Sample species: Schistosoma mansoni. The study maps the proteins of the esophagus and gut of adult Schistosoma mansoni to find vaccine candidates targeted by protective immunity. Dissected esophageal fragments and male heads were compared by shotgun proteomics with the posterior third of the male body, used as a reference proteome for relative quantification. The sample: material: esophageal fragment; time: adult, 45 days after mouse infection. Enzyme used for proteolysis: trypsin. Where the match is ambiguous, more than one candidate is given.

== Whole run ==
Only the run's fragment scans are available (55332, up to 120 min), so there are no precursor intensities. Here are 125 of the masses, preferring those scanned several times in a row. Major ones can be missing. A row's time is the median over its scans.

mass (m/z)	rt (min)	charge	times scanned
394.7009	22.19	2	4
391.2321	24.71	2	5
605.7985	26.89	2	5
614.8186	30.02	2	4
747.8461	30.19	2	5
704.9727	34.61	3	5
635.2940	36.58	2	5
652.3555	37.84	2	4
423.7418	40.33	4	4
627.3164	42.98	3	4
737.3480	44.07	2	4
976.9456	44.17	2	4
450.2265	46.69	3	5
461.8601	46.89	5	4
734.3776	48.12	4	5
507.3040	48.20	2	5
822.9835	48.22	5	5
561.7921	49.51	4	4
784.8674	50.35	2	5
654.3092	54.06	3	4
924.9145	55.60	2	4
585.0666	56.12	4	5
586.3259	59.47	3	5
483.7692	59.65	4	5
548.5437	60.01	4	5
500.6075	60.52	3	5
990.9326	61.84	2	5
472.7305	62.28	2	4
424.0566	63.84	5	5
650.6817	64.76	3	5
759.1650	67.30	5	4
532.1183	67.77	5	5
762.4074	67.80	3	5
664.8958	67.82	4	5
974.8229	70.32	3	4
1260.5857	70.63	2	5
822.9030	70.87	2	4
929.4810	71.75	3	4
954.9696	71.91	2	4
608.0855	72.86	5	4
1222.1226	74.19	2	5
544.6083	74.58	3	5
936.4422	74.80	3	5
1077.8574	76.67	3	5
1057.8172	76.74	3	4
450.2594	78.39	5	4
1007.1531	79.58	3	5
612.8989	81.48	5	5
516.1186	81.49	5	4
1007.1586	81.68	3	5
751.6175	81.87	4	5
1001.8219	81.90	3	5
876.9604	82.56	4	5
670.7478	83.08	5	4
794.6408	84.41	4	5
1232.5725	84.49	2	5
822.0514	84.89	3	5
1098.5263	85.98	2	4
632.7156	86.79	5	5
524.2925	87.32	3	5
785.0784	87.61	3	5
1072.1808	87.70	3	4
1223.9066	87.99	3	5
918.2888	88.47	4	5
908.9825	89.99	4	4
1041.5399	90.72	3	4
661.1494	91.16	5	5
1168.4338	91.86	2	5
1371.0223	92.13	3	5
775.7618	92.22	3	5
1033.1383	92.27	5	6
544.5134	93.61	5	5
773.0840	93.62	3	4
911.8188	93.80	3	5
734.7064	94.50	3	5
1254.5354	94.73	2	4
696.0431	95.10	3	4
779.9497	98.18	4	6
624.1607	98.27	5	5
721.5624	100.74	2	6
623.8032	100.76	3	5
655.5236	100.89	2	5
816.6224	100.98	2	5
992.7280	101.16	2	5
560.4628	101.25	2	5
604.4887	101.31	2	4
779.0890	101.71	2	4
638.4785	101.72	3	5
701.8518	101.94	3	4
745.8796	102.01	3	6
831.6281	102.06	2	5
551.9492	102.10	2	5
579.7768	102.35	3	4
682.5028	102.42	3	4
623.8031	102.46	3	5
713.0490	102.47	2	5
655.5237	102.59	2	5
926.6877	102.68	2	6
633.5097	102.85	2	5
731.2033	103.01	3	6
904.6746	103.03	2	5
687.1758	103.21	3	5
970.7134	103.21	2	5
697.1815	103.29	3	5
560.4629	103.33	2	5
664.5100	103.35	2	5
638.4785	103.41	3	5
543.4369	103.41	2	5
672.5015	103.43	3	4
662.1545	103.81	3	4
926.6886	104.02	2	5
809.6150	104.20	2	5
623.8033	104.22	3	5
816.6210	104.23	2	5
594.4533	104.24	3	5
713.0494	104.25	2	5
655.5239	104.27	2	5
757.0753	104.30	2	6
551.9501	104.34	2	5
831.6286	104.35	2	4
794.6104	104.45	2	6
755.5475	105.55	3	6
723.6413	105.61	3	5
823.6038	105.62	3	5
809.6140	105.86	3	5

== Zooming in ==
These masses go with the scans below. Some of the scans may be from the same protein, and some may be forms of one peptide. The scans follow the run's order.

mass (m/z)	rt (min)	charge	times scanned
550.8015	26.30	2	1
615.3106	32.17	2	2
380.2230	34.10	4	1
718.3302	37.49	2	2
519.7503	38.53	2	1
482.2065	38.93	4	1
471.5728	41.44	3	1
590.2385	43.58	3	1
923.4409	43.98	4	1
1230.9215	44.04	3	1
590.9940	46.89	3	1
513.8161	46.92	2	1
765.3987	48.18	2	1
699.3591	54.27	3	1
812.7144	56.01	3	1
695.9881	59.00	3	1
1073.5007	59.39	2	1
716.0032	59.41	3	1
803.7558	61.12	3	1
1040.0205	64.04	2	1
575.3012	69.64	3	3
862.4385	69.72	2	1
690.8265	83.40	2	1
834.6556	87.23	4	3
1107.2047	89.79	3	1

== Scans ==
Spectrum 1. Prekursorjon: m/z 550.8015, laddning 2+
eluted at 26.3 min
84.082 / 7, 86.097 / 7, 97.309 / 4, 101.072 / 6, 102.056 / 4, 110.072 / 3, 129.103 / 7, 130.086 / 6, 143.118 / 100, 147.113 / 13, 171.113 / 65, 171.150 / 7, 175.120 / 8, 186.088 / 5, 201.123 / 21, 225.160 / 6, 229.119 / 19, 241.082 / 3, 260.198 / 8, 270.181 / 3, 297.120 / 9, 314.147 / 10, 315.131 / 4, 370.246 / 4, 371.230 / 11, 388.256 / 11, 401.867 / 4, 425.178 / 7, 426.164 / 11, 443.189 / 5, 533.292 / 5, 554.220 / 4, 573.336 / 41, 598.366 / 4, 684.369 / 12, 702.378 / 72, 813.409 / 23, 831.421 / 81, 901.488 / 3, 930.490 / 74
Fragment matches:
147.11  y1 +K
260.20  y2 +L
388.26  y3 +Q
573.34  y5 +GQ
702.38  y6 +E
831.42  y7 +E
930.49  y8 +V
171.11  b2 +AV
270.18  b3 +V
129.10  y1-H2O
130.09  y1-NH3
370.25  y3-H2O
371.23  y3-NH3
684.37  y6-H2O
813.41  y7-H2O
143.12  a2
186.09  internal GQ
201.12  internal VE-CO
229.12  internal VE
297.12  internal EGQ-H2O
314.15  internal GQQ
315.13  internal EGQ
443.19  internal EGQQ
84.08  immonium K-NH3
86.10  immonium L/I
101.07  immonium Q
102.06  immonium E
Call: AVVEEGQQLK
Reliability: secure
Other possibilities: none
Source protein: LIM domain-containing protein (A0A3Q0KRT5)

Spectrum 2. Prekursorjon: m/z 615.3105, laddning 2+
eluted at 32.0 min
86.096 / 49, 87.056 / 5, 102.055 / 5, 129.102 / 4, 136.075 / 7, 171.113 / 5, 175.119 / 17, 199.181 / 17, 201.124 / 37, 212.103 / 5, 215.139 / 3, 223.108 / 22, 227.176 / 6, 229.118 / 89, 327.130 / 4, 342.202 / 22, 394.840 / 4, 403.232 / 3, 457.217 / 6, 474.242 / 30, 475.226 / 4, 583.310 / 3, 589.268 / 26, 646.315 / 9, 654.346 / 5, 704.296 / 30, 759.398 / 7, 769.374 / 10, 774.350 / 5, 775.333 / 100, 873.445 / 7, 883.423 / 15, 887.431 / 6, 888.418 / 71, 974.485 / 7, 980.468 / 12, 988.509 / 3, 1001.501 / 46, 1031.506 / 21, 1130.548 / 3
Fragment matches:
175.12  y1 +R
403.23  y3 +ID
646.32  y5 +NE
759.40  y6 +I
873.45  y7 +N
974.49  y8 +T
1031.51  y9 +G
171.11  a2
86.10  immonium L/I
87.06  immonium N
102.06  immonium E
Call: TPGTNINEIDR
Reliability: secure
Other possibilities: none
Source protein: DUF4139 domain-containing protein (A0A5K4ENJ7)
Another precursor seems to contribute: SYPNDATTFSK, charge 2, m/z 615.79; its peaks: y5 583.31, y6 654.35, y7 769.37, y9 980.47

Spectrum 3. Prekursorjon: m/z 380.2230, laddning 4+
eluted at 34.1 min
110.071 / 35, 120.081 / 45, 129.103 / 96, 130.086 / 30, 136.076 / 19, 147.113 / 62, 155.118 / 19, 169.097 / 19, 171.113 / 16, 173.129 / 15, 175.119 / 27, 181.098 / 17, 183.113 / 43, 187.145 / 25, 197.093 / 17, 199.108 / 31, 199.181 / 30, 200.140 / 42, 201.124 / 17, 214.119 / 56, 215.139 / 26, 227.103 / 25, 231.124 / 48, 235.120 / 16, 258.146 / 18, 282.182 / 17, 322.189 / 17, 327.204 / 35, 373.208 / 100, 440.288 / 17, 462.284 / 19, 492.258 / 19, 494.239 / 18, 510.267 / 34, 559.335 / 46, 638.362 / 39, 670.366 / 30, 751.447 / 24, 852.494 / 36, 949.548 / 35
Fragment matches:
147.11  y1 +K
373.21  y3 +PE
510.27  y4 +H
638.36  y5 +K
751.45  y6 +I
852.49  y7 +T
949.55  y8 +P
214.12  b2 +VN
327.20  b3 +L
440.29  b4 +L
129.10  y1-H2O
130.09  y1-NH3
258.15  y2-H2O
492.26  y4-H2O
197.09  b2-NH3
171.11  internal PT-CO
181.10  internal PT-H2O
187.15  internal TI-CO
199.11  internal PT
215.14  internal TI
227.10  internal EP
235.12  internal HP
110.07  immonium H
Call: VNLLEPTIKHPEK
Reliability: secure
Other possibilities: none
Source protein: DUF4139 domain-containing protein (A0A5K4ENJ7)

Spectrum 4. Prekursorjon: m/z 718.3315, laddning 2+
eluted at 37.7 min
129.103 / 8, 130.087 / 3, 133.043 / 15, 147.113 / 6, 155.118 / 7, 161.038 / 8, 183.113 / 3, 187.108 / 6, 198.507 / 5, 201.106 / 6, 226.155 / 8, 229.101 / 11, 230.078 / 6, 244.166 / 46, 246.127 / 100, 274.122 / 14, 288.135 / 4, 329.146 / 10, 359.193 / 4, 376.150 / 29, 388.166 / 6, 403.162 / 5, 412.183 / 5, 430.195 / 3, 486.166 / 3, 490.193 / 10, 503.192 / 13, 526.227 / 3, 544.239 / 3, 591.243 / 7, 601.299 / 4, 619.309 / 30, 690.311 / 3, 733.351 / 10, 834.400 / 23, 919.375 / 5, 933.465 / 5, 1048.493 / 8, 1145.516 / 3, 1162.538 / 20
Fragment matches:
147.11  y1 +K
244.17  y2 +P
359.19  y3 +D
619.31  y5 +PY
733.35  y6 +N
834.40  y7 +T
933.47  y8 +V
1048.49  y9 +D
1162.54  y10 +N
274.12  b2 +C[Carbamidomethyl]I
388.17  b3 +N
503.19  b4 +D
129.10  y1-H2O
130.09  y1-NH3
226.16  y2-H2O
601.30  y5-H2O
1145.52  y10-NH3
486.17  b4-NH3
133.04  a1
246.13  a2
230.08  internal ND
329.15  internal NDV
376.15  internal PYD
430.20  internal NDVT
490.19  internal NPYD
Call: C[Carbamidomethyl]INDVTNPYDPK
Reliability: secure
Other possibilities: none
Source protein: DUF4139 domain-containing protein (A0A5K4ENJ7)

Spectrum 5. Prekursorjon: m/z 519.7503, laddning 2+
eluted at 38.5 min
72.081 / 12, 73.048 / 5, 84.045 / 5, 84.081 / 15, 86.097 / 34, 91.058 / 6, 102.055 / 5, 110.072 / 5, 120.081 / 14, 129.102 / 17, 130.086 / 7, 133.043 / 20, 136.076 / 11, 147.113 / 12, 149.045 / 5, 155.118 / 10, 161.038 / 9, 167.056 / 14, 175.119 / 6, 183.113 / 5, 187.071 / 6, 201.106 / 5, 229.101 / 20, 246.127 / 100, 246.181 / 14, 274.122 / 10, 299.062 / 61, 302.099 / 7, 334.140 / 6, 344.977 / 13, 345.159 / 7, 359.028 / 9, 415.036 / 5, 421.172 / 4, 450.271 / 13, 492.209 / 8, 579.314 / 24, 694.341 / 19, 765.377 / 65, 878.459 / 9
Fragment matches:
147.11  y1 +K
246.18  y2 +V
450.27  y4 +GF
579.31  y5 +E
694.34  y6 +D
765.38  y7 +A
878.46  y8 +L
274.12  b2 +C[Carbamidomethyl]L
345.16  b3 +A
129.10  y1-H2O
130.09  y1-NH3
133.04  a1
246.13  a2
187.07  internal AD
302.10  internal DEG
334.14  internal EGF
72.08  immonium V
84.05  immonium E-H2O
84.08  immonium K-NH3
86.10  immonium L/I
102.06  immonium E
120.08  immonium F
Call: C[Carbamidomethyl]LADEGFVK
Reliability: secure
Other possibilities: none
Source protein: LIM domain-containing protein (A0A3Q0KRT5)

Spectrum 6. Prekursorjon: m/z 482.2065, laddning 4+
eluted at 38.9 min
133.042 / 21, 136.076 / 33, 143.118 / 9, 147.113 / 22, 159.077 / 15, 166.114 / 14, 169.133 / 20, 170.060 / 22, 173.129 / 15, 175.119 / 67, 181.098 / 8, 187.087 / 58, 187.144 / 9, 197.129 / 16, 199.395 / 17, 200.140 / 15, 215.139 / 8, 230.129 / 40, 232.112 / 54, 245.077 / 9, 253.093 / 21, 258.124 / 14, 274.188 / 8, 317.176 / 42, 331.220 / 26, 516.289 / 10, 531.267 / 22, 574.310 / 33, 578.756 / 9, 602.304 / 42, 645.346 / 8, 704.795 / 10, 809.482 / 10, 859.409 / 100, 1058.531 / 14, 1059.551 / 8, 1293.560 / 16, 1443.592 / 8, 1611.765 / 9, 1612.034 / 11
Fragment matches:
175.12  y1 +R
331.22  y2 +R
166.11  y2++
578.76  y9++
1293.56  y10 +H
704.80  y11++ +D
258.12  b2 +AW
230.13  a2
133.04  immonium C(cam)
Call: AWC[Carbamidomethyl]VDHFGC[Carbamidomethyl]SVC[Carbamidomethyl]DRR via the M+1 peak
Reliability: probable
Other possibilities: none
Source protein: LIM domain-containing protein (A0A3Q0KRT5)

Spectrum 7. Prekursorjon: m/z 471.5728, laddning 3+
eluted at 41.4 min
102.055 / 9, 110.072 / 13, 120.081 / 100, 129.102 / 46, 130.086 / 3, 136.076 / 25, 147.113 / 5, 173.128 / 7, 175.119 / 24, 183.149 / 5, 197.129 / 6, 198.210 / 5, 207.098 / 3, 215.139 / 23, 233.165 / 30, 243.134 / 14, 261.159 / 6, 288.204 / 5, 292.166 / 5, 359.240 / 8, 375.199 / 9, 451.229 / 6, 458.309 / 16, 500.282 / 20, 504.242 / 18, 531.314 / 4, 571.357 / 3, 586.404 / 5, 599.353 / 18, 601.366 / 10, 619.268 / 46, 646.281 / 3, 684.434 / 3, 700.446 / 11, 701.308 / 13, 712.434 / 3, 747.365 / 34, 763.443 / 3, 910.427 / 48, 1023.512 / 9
Fragment matches:
175.12  y1 +R
375.20  y3 +AE
504.24  y4 +E
619.27  y5 +D
747.37  y6 +K
910.43  y7 +Y
1023.51  y8 +I
261.16  b2 +FL
233.17  a2
215.14  internal LE-CO
243.13  internal LE
292.17  internal YK
102.06  immonium E
120.08  immonium F
136.08  immonium Y
Call: FLEIYKDEAER
Reliability: secure
Other possibilities: none
Source protein: DUF4139 domain-containing protein (A0A5K4ENJ7)
Another precursor seems to contribute: RLTEVLNKGLIR, charge 3, m/z 471.30; its peaks: y2 288.20, y4 458.31, b4 500.28, y5 586.40, b5 599.35, y6 700.45, b6 712.43

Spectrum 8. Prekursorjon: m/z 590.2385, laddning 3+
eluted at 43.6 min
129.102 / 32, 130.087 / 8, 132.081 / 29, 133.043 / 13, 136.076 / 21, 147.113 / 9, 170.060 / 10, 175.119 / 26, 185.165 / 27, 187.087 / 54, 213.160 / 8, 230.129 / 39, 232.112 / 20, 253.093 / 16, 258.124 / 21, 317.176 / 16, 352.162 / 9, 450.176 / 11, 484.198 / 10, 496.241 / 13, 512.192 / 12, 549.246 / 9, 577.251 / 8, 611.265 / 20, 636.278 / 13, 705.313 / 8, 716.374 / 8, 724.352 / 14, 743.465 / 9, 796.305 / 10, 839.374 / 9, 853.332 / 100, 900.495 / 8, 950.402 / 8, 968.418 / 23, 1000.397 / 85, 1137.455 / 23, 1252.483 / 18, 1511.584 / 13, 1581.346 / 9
Fragment matches:
175.12  y1 +R
450.18  y3 +C[Carbamidomethyl]D
549.25  y4 +V
636.28  y5 +S
796.31  y6 +C[Carbamidomethyl]
853.33  y7 +G
1000.40  y8 +F
1137.46  y9 +H
1252.48  y10 +D
1511.58  y12 +C[Carbamidomethyl]V
258.12  b2 +AW
230.13  a2
253.09  internal DH
352.16  internal VDH
512.19  internal C[Carbamidomethyl]VDH
133.04  immonium C(cam)
Call: AWC[Carbamidomethyl]VDHFGC[Carbamidomethyl]SVC[Carbamidomethyl]DR
Reliability: secure
Other possibilities: none
Source protein: LIM domain-containing protein (A0A3Q0KRT5)

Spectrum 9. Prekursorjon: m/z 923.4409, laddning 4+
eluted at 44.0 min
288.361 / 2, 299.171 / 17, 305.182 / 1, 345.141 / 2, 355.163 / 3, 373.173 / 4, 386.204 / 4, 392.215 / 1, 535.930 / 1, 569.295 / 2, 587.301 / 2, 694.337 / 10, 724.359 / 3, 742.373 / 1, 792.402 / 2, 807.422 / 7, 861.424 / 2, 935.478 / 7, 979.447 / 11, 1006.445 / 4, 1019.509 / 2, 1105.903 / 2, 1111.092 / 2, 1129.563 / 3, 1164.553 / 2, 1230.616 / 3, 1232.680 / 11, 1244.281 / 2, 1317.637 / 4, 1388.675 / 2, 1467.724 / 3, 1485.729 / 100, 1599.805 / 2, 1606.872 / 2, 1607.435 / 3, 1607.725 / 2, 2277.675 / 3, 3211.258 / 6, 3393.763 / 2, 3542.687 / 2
Fragment matches:
305.18  y3 +TGK
392.22  y4 +S
694.34  y8
807.42  y9 +I
935.48  y10 +Q
1129.56  y12 +GH
1230.62  y13 +T
1317.64  y14 +S
1388.68  y15 +A
1485.73  y16 +P
299.17  b3 +NAI
386.20  b4 +S
861.42  b9
1019.51  b11 +TG
1467.72  y16-H2O
742.37  b8-H2O
1164.55  b12-H2O
Call: NAISSTSVTTGYSSGGMTSTTTIPASTGHQISGASSTGK
Reliability: probable
Other possibilities: none
Source protein: DUF4139 domain-containing protein (A0A5K4ENJ7)

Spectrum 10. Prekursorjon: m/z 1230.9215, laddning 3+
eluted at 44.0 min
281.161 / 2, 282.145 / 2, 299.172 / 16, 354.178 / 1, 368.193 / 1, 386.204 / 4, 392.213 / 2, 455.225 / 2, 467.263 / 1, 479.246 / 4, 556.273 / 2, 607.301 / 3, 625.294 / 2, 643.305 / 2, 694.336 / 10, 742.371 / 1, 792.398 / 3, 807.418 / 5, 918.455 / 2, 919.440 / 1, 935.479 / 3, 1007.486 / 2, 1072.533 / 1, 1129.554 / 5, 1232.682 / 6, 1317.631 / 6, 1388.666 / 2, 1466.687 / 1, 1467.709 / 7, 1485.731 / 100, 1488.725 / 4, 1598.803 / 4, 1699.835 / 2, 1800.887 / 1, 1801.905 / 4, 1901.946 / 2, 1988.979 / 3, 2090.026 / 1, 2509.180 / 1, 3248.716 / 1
The same neutral mass as scan 9, at another charge and at about the same time. Recurring here: scan 9's y4, y8, y9, y10, y12, y14, y15 and y16.
Fragment matches:
392.21  y4
479.25  y5 +S
607.30  y7 +GA
694.34  y8 +S
807.42  y9 +I
935.48  y10 +Q
1072.53  y11 +H
1129.55  y12 +G
1317.63  y14 +ST
1388.67  y15 +A
1485.73  y16 +P
1598.80  y17 +I
1699.84  y18 +T
1800.89  y19 +T
1901.95  y20 +T
1988.98  y21 +S
2090.03  y22 +T
2509.18  y27
299.17  b3 +NAI
386.20  b4 +S
918.46  y10-NH3
1467.71  y16-H2O
281.16  b3-H2O
282.15  b3-NH3
368.19  b4-H2O
455.23  b5-H2O
556.27  b6-H2O
643.31  b7-H2O
742.37  b8-H2O
Call: NAISSTSVTTGYSSGGMTSTTTIPASTGHQISGASSTGK
Reliability: secure
Other possibilities: none
Source protein: DUF4139 domain-containing protein (A0A5K4ENJ7)

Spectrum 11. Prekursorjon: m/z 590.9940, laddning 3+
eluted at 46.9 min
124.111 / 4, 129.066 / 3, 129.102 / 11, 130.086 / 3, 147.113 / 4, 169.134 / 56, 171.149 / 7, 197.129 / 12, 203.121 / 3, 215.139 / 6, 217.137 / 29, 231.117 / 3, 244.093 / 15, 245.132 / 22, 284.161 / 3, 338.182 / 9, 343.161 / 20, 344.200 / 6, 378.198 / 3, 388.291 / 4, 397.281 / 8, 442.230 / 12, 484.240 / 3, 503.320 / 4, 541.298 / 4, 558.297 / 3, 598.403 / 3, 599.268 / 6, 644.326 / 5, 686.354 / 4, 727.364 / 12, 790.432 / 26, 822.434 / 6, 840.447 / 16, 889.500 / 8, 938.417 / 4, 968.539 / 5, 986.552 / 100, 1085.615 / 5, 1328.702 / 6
Fragment matches:
147.11  y1 +K
388.29  y3 +KI
503.32  y4 +D
790.43  y7 +SAE
889.50  y8 +V
986.55  y9 +P
1085.62  y10 +V
1328.70  y12 +DQ
245.13  b2 +LM
344.20  b3 +V
558.30  b5 +VD
686.35  b6 +Q
129.10  y1-H2O
130.09  y1-NH3
968.54  y9-H2O
217.14  a2
169.13  internal VP-CO
197.13  internal VP
203.12  internal MV-CO
231.12  internal MV
244.09  internal DQ
284.16  internal PVS
343.16  internal VDQ
442.23  internal VVDQ
484.24  internal PVSAE
599.27  internal PVSAED
Call: LMVVDQVPVSAEDKIK
Reliability: secure
Other possibilities: none
Source protein: DUF4139 domain-containing protein (A0A5K4ENJ7)

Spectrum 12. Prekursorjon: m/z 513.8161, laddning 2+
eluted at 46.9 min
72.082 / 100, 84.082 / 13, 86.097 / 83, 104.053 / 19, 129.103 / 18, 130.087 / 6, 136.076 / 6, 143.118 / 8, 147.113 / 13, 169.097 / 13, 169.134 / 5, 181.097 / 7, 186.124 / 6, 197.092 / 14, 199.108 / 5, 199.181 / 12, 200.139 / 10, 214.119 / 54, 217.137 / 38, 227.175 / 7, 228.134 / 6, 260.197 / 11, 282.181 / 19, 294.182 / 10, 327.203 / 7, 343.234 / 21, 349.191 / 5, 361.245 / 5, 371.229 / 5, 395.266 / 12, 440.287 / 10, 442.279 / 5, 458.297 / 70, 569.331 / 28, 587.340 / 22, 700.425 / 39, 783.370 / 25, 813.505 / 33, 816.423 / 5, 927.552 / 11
Against scan 3, the neutral mass is about 491.25 Da lighter. Shared peaks include scan 3's b2, b3, b4 and y1. Shifted by that mass: scan 3's y6 to 260.20 (y2 here), y7 to 361.25 (y3 here), y8 to 458.30 (y4 here).
Fragment matches:
147.11  y1 +K
260.20  y2 +I
361.25  y3 +T
458.30  y4 +P
587.34  y5 +E
700.43  y6 +L
813.51  y7 +L
927.55  y8 +N
214.12  b2 +VN
327.20  b3 +L
440.29  b4 +L
569.33  b5 +E
129.10  y1-H2O
130.09  y1-NH3
343.23  y3-H2O
197.09  b2-NH3
186.12  a2
181.10  internal PT-H2O
199.11  internal PT
199.18  internal LL-CO
200.14  internal NL-CO
227.18  internal LL
228.13  internal NL
72.08  immonium V
84.08  immonium K-NH3
86.10  immonium L/I
Call: VNLLEPTIK
Reliability: secure
Other possibilities: none
Source protein: DUF4139 domain-containing protein (A0A5K4ENJ7)

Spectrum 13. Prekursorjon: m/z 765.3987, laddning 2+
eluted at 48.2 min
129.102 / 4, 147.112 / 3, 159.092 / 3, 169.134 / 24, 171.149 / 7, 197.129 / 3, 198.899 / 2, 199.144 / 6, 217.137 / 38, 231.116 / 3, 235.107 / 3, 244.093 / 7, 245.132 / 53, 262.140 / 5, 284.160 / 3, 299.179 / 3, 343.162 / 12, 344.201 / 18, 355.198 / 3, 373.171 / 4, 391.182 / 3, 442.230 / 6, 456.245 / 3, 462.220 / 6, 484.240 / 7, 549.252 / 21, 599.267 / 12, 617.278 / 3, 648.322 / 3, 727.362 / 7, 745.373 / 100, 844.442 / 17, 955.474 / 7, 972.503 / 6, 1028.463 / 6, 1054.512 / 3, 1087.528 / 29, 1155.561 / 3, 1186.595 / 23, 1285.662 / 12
Compared with scan 11, the neutral mass is about 241.18 Da lighter. Shared peaks include scan 11's b2, b3 and y1. Shifted by that mass: that scan's y4 to 262.14 (y2 here), y7 to 549.25 (y5 here), y8 to 648.32 (y6 here), y9 to 745.37 (y7 here), y10 to 844.44 (y8 here).
Fragment matches:
147.11  y1 +K
262.14  y2 +D
391.18  y3 +E
462.22  y4 +A
549.25  y5 +S
648.32  y6 +V
745.37  y7 +P
844.44  y8 +V
972.50  y9 +Q
1087.53  y10 +D
1186.60  y11 +V
1285.66  y12 +V
245.13  b2 +LM
344.20  b3 +V
129.10  y1-H2O
373.17  y3-H2O
727.36  y7-H2O
955.47  y9-NH3
217.14  a2
169.13  internal VP-CO
171.15  internal VV-CO
197.13  internal VP
199.14  internal VV
231.12  internal MV
244.09  internal DQ
284.16  internal PVS
343.16  internal VDQ
355.20  internal PVSA
442.23  internal VVDQ
484.24  internal PVSAE
599.27  internal PVSAED
Call: LMVVDQVPVSAEDK
Reliability: secure
Other possibilities: none
Source protein: DUF4139 domain-containing protein (A0A5K4ENJ7)

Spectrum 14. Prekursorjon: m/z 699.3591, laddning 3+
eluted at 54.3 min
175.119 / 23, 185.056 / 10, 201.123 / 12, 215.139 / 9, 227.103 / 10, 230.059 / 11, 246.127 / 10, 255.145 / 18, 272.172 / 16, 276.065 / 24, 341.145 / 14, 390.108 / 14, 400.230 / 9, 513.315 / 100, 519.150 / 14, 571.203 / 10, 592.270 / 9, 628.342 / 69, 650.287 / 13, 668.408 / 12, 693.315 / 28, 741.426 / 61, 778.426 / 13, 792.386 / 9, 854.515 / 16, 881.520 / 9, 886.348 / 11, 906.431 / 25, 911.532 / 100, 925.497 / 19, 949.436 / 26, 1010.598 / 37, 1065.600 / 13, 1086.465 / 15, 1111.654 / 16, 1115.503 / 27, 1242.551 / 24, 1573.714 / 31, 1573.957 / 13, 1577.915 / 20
Fragment matches:
175.12  y1 +R
272.17  y2 +P
400.23  y3 +Q
513.32  y4 +L
628.34  y5 +D
741.43  y6 +L
854.52  y7 +L
911.53  y8 +G
1010.60  y9 +V
1111.65  y10 +T
1577.92  y14
276.07  b2 +C[Carbamidomethyl]D
390.11  b3 +N
519.15  b4 +E
886.35  b7 +PNR
1086.47  b9 +VT
1242.55  b11 +VG
792.39  b14++ +LLD
255.15  y2-NH3
201.12  internal VT
227.10  internal EP
341.15  internal NEP
Call: C[Carbamidomethyl]DNEPNRVTVGLLDLQPR
Reliability: secure
Other possibilities: none
Source protein: DUF4139 domain-containing protein (A0A5K4ENJ7)

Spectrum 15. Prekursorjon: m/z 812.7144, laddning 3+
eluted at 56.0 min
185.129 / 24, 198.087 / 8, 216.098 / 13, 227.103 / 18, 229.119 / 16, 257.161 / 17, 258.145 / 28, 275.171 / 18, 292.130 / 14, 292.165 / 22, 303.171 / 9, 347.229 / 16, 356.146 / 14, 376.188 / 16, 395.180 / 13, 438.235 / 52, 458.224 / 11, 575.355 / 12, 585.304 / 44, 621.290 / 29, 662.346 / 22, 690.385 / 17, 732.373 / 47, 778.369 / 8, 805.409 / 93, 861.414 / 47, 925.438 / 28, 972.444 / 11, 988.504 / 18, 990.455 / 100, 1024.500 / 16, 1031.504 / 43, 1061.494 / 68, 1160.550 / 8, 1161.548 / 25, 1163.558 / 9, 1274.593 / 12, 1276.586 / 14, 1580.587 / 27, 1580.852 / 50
Fragment matches:
275.17  y2 +QK
438.24  y3 +Y
585.30  y4 +F
732.37  y5 +F
861.41  y6 +E
990.46  y7 +E
1061.49  y8 +A
1276.59  y10 +NT
185.13  b2 +LA
575.36  b5 +YKV
690.39  b6 +D
805.41  b7 +D
1031.50  b9 +PE
1160.55  b10 +E
1274.59  b11 +N
257.16  y2-H2O
258.15  y2-NH3
972.44  y7-H2O
198.09  internal NT-H2O
216.10  internal NT
227.10  internal PE
292.13  internal YQ
292.17  internal YK
356.15  internal PEE
458.22  internal KVDD
Call: LAYKVDDPEENTAEEFFYQK
Reliability: secure
Other possibilities: none
Source protein: Sortingnexin-related (A0A5K4EDT8)

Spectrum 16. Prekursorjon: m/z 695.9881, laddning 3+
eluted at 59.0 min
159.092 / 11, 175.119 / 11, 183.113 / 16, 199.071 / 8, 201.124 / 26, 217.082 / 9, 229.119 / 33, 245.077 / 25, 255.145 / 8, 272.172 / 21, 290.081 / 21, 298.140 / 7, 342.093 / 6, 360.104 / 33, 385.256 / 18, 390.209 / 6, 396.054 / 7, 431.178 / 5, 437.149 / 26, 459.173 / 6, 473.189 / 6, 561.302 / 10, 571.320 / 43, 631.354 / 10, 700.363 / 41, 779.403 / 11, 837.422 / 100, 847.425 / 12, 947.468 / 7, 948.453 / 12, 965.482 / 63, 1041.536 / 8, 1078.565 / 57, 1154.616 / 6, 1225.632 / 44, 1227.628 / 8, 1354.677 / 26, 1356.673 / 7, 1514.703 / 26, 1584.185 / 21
Fragment matches:
175.12  y1 +R
272.17  y2 +P
385.26  y3 +L
571.32  y5 +GE
700.36  y6 +E
837.42  y7 +H
965.48  y8 +Q
1078.57  y9 +L
1225.63  y10 +F
1354.68  y11 +E
1514.70  y12 +C[Carbamidomethyl]
229.12  b2 +ID
473.19  b4 +ED
255.15  y2-NH3
947.47  y8-H2O
948.45  y8-NH3
201.12  a2
217.08  internal DE-CO
245.08  internal DE
290.08  internal C[Carbamidomethyl]E
342.09  internal DED-H2O
360.10  internal DED
437.15  internal C[Carbamidomethyl]EF
459.17  internal DEDV
Call: IDEDVC[Carbamidomethyl]EFLQHEGELPR
Reliability: secure
Other possibilities: none
Source protein: Sortingnexin-related (A0A5K4EDT8)

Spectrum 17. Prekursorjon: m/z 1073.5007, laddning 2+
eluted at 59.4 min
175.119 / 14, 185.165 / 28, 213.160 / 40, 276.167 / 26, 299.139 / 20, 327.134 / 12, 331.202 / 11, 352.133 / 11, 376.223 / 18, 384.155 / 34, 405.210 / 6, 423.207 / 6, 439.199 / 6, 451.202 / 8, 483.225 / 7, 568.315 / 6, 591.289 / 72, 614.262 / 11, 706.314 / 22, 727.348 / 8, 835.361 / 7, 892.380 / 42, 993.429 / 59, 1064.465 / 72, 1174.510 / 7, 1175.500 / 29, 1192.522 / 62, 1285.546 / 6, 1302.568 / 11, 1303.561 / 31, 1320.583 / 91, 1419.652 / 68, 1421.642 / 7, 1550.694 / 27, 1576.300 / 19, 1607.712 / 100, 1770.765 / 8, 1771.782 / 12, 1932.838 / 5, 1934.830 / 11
Fragment matches:
175.12  y1 +R
276.17  y2 +T
405.21  y3 +E
591.29  y4 +W
706.31  y5 +D
835.36  y6 +E
892.38  y7 +G
993.43  y8 +T
1064.47  y9 +A
1192.52  y10 +Q
1320.58  y11 +Q
1419.65  y12 +V
1550.69  y13 +M
1607.71  y14 +G
1770.77  y15 +Y
213.16  b2 +IV
376.22  b3 +Y
727.35  b6 +YGM
1174.51  y10-H2O
1175.50  y10-NH3
1302.57  y11-H2O
1303.56  y11-NH3
185.17  a2
299.14  internal YY-CO
327.13  internal YY
352.13  internal YGM
384.16  internal YYG
451.20  internal YGMV
483.23  internal VYYG
1771.78  y15 13C
Call: IVYYGMVQQATGEDWETR
Reliability: secure
Other possibilities: none
Source protein: DUF4139 domain-containing protein (A0A5K4ENJ7)

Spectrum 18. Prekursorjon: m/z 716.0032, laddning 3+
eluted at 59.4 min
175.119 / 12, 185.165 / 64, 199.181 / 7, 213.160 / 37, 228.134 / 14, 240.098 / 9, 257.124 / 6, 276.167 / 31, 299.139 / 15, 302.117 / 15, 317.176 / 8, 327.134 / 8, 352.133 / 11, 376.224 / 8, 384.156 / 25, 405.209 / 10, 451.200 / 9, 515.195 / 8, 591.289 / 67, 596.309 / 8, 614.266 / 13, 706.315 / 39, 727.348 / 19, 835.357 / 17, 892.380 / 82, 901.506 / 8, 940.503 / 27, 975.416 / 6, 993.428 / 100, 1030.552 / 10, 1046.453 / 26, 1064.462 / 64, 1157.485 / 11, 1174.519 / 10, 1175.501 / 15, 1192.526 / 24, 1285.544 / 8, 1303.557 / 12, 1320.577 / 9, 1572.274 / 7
Same neutral mass as scan 17, in a different charge state and at about the same time. Recurring here: scan 17's y4, y5, y6, y7, y8, y9, y10 and y11.
Fragment matches:
175.12  y1 +R
276.17  y2 +T
405.21  y3 +E
591.29  y4 +W
706.32  y5 +D
835.36  y6 +E
892.38  y7 +G
993.43  y8 +T
1064.46  y9 +A
1192.53  y10 +Q
1320.58  y11 +Q
213.16  b2 +IV
376.22  b3 +Y
596.31  b5 +YG
727.35  b6 +M
975.42  y8-H2O
1046.45  y9-H2O
1174.52  y10-H2O
1175.50  y10-NH3
1303.56  y11-NH3
185.17  a2
228.13  internal VQ
257.12  internal QQ
299.14  internal YY-CO
327.13  internal YY
352.13  internal YGM
384.16  internal YYG
451.20  internal YGMV
515.20  internal YYGM
Call: IVYYGMVQQATGEDWETR
Reliability: secure
Other possibilities: none
Source protein: DUF4139 domain-containing protein (A0A5K4ENJ7)

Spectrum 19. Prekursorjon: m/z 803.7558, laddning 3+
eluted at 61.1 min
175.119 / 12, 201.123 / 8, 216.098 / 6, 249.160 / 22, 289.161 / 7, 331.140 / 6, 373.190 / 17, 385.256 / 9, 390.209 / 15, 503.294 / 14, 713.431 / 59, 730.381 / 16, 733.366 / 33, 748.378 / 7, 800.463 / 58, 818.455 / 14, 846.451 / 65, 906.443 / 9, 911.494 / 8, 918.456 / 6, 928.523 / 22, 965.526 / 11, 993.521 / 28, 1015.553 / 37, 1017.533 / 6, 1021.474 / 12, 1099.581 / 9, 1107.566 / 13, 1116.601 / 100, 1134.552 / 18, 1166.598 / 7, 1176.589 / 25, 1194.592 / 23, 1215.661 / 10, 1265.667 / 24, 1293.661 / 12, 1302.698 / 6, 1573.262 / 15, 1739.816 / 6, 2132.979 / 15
Fragment matches:
175.12  y1 +R
289.16  y2 +N
390.21  y3 +T
503.29  y4 +L
713.43  y6 +PL
800.46  y7 +S
928.52  y8 +Q
1015.55  y9 +S
1116.60  y10 +T
1215.66  y11 +V
1302.70  y12 +S
733.37  b7
846.45  b8 +L
993.52  b9 +F
1107.57  b10 +N
1194.59  b11 +S
1293.66  b12 +V
911.49  y8-NH3
1099.58  y10-NH3
1176.59  b11-H2O
818.46  a8
965.53  a9
1166.60  a11
1265.67  a12
201.12  internal VT
216.10  internal SQ
Call: RTLGSSMLFNSVTSQSPLLTNR
Reliability: secure
Other possibilities: none
Source protein: DUF4139 domain-containing protein (A0A5K4ENJ7)
Another precursor seems to contribute: LFQETGNC[Carbamidomethyl]NLVIDSAQSMNIR, charge 3, m/z 804.06; its peaks: y6 748.38, y8 906.44, y9 1021.47, y10 1134.55

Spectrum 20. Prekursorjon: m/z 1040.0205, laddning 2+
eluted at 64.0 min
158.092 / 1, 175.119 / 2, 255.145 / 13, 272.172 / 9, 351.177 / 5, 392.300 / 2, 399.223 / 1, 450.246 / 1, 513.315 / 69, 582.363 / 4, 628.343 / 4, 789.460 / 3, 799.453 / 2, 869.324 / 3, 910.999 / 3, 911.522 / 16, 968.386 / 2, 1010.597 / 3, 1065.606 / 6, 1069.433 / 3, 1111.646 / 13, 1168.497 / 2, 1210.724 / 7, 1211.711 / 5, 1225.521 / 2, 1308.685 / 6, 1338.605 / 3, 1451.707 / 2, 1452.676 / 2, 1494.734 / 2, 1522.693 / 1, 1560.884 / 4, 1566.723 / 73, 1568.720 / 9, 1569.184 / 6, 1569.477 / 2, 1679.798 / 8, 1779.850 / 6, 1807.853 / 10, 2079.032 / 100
Fragment matches: -
Call: unassigned

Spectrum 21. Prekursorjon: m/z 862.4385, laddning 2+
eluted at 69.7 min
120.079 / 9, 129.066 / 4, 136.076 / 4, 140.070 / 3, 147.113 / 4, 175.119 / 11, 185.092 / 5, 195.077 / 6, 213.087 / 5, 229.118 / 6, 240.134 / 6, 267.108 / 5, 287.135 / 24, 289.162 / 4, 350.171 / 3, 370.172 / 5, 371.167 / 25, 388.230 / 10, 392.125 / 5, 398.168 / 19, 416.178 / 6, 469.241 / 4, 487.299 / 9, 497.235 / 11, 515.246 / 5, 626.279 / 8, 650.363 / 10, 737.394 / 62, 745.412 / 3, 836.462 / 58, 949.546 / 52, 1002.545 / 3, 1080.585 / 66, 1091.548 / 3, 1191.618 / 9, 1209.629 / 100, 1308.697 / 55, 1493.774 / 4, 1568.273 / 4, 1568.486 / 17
Fragment matches:
175.12  y1 +R
289.16  y2 +N
388.23  y3 +V
487.30  y4 +V
650.36  y5 +Y
737.39  y6 +S
836.46  y7 +V
949.55  y8 +L
1080.59  y9 +M
1209.63  y10 +E
1308.70  y11 +V
1493.77  y13 +GQ
416.18  b4
515.25  b5 +V
1191.62  y10-H2O
213.09  b2-H2O
398.17  b4-H2O
497.24  b5-H2O
626.28  b6-H2O
229.12  internal VE
287.14  internal TGQ
350.17  internal VSY
136.08  immonium Y
Call: ETGQVEMLVSYVVNR
Reliability: secure
Other possibilities: none
Source protein: DUF4139 domain-containing protein (A0A5K4ENJ7)

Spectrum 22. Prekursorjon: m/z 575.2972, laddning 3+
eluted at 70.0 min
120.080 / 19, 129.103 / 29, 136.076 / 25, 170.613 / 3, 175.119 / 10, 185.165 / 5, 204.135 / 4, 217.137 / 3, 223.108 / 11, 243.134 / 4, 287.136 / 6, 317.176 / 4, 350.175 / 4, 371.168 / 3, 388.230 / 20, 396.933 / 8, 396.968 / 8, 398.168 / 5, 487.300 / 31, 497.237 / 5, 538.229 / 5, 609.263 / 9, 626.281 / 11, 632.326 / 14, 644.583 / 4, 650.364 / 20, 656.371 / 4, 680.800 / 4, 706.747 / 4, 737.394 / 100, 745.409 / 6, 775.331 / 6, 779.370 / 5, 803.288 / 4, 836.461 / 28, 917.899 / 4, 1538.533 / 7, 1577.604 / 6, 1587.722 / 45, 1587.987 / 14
Same neutral mass as scan 21, at another charge and at about the same time. Recurring here: scan 21's y1, y3, y4, y5, y6 and y7.
Fragment matches:
175.12  y1 +R
388.23  y3 +VN
487.30  y4 +V
650.36  y5 +Y
737.39  y6 +S
836.46  y7 +V
775.33  b7
317.18  y5-NH3++
398.17  b4-H2O
497.24  b5-H2O
626.28  b6-H2O
287.14  internal TGQ
350.18  internal VSY
136.08  immonium Y
Call: ETGQVEMLVSYVVNR
Reliability: secure
Other possibilities: none
Source protein: DUF4139 domain-containing protein (A0A5K4ENJ7)
Another precursor seems to contribute: HEAAEALGSILGELEGK, charge 3, m/z 575.30; its peaks: y2 204.14, b5 538.23, b6 609.26, y6 632.33, y7 745.41, b8 779.37

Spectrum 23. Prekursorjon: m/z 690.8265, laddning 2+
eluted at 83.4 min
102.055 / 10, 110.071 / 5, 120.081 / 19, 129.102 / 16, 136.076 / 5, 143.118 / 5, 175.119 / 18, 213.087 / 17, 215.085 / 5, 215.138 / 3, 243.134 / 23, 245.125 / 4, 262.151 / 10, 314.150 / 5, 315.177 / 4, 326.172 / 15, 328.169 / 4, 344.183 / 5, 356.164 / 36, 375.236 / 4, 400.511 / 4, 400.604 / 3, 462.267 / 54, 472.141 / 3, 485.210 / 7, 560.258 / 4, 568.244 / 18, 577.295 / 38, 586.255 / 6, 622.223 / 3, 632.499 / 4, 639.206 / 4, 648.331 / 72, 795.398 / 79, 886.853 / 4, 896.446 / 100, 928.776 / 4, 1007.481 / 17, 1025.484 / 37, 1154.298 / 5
Fragment matches:
175.12  y1 +R
262.15  y2 +S
375.24  y3 +L
462.27  y4 +S
577.30  y5 +D
648.33  y6 +A
795.40  y7 +F
896.45  y8 +T
1025.48  y9 +E
356.16  b3 +C[Pyro-carbamidomethyl]VL
485.21  b4 +E
586.26  b5 +T
245.13  y2-NH3
1007.48  y9-H2O
568.24  b5-H2O
215.09  a2
328.17  a3
215.14  internal LE-CO
243.13  internal LE
326.17  internal LET-H2O
344.18  internal LET
102.06  immonium E
120.08  immonium F
Call: C[Pyro-carbamidomethyl]VLETFADSLSR
Reliability: favoured
Other possibilities: none
Source protein: DUF4139 domain-containing protein (A0A5K4ENJ7), if the peptide is right

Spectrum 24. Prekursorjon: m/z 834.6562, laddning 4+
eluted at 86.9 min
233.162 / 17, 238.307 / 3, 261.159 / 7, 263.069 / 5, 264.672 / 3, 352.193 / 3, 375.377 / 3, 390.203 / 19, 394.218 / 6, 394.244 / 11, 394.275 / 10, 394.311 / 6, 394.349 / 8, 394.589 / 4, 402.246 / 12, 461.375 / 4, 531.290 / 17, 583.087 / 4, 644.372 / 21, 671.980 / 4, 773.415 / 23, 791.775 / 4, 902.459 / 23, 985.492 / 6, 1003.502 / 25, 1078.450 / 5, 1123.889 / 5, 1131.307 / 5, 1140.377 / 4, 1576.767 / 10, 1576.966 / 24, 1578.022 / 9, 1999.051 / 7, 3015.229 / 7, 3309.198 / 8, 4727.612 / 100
Fragment matches:
402.25  y3 +QVR
531.29  y4 +E
644.37  y5 +L
773.42  y6 +E
902.46  y7 +E
1003.50  y8 +T
261.16  b2 +FL
390.20  b3 +E
985.49  b16++
233.16  a2
Call: FLEIYKDEAERFDTVLM[Oxidation]DTTEELEQVR
Reliability: probable
Other possibilities: none
Source protein: DUF4139 domain-containing protein (A0A5K4ENJ7)

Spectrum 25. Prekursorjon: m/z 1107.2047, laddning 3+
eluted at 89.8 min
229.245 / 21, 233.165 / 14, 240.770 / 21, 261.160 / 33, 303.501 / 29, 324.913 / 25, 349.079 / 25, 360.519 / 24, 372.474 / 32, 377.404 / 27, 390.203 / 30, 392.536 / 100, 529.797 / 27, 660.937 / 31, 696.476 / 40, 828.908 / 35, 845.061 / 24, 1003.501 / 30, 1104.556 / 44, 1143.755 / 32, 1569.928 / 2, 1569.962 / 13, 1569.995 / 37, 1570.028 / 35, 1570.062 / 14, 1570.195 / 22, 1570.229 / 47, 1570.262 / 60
Against scan 24, the neutral mass is about 16.00 Da lighter. Shared peaks include that scan's b2, b3 and y8.
Fragment matches:
1003.50  y8
1104.56  y9 +T
261.16  b2 +FL
390.20  b3 +E
828.91  b13++
233.17  a2
Call: FLEIYKDEAERFDTVLMDTTEELEQVR
Reliability: uncertain
Other possibilities: none
Source protein: DUF4139 domain-containing protein (A0A5K4ENJ7), if the peptide is right

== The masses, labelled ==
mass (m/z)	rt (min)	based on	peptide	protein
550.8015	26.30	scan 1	AVVEEGQQLK	LIM domain-containing protein (A0A3Q0KRT5)
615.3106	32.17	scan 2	TPGTNINEIDR	DUF4139 domain-containing protein (A0A5K4ENJ7)
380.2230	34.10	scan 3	VNLLEPTIKHPEK	DUF4139 domain-containing protein (A0A5K4ENJ7)
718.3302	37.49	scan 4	C[Carbamidomethyl]INDVTNPYDPK	DUF4139 domain-containing protein (A0A5K4ENJ7)
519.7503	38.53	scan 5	C[Carbamidomethyl]LADEGFVK	LIM domain-containing protein (A0A3Q0KRT5)
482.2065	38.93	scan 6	AWC[Carbamidomethyl]VDHFGC[Carbamidomethyl]SVC[Carbamidomethyl]DRR via the M+1 peak	LIM domain-containing protein (A0A3Q0KRT5)
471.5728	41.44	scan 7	FLEIYKDEAER	DUF4139 domain-containing protein (A0A5K4ENJ7)
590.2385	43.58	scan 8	AWC[Carbamidomethyl]VDHFGC[Carbamidomethyl]SVC[Carbamidomethyl]DR	LIM domain-containing protein (A0A3Q0KRT5)
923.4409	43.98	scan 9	NAISSTSVTTGYSSGGMTSTTTIPASTGHQISGASSTGK	DUF4139 domain-containing protein (A0A5K4ENJ7)
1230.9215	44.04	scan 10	NAISSTSVTTGYSSGGMTSTTTIPASTGHQISGASSTGK	DUF4139 domain-containing protein (A0A5K4ENJ7)
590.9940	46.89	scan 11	LMVVDQVPVSAEDKIK	DUF4139 domain-containing protein (A0A5K4ENJ7)
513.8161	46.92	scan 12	VNLLEPTIK	DUF4139 domain-containing protein (A0A5K4ENJ7)
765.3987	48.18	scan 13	LMVVDQVPVSAEDK	DUF4139 domain-containing protein (A0A5K4ENJ7)
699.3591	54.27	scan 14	C[Carbamidomethyl]DNEPNRVTVGLLDLQPR	DUF4139 domain-containing protein (A0A5K4ENJ7)
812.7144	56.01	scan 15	LAYKVDDPEENTAEEFFYQK	Sortingnexin-related (A0A5K4EDT8)
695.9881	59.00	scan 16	IDEDVC[Carbamidomethyl]EFLQHEGELPR	Sortingnexin-related (A0A5K4EDT8)
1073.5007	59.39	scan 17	IVYYGMVQQATGEDWETR	DUF4139 domain-containing protein (A0A5K4ENJ7)
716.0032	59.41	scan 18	IVYYGMVQQATGEDWETR	DUF4139 domain-containing protein (A0A5K4ENJ7)
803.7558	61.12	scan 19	RTLGSSMLFNSVTSQSPLLTNR	DUF4139 domain-containing protein (A0A5K4ENJ7)
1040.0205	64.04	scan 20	unassigned	-
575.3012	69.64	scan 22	ETGQVEMLVSYVVNR	DUF4139 domain-containing protein (A0A5K4ENJ7)
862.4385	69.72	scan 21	ETGQVEMLVSYVVNR	DUF4139 domain-containing protein (A0A5K4ENJ7)
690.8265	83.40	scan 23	C[Pyro-carbamidomethyl]VLETFADSLSR (uncertain)	DUF4139 domain-containing protein (A0A5K4ENJ7), if the peptide is right
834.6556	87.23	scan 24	FLEIYKDEAERFDTVLM[Oxidation]DTTEELEQVR	DUF4139 domain-containing protein (A0A5K4ENJ7)
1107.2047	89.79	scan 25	FLEIYKDEAERFDTVLMDTTEELEQVR (uncertain)	DUF4139 domain-containing protein (A0A5K4ENJ7), if the peptide is right

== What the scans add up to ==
- Scans 1, 5, 6 and 8: 4 peptides of LIM domain-containing protein (A0A3Q0KRT5). These scans cover residues 133-141, 170-179 and 301-315 of its 354 residues.
- Scans 2, 3, 4, 7, 9, 10, 11, 12, 13, 14, 17, 18, 19, 21, 22 and 24: 13 peptides of DUF4139 domain-containing protein (A0A5K4ENJ7). These scans cover residues 481-492, 500-526, 559-573, 593-610, 648-686, 703-713, 885-906, 947-964 and 1070-1098 of its 1148 residues. Scans 23 and 25 may belong here too.
- Scans 15 and 16: 2 peptides of Sortingnexin-related (A0A5K4EDT8). These scans cover residues 167-183 and 209-228 of its 440 residues.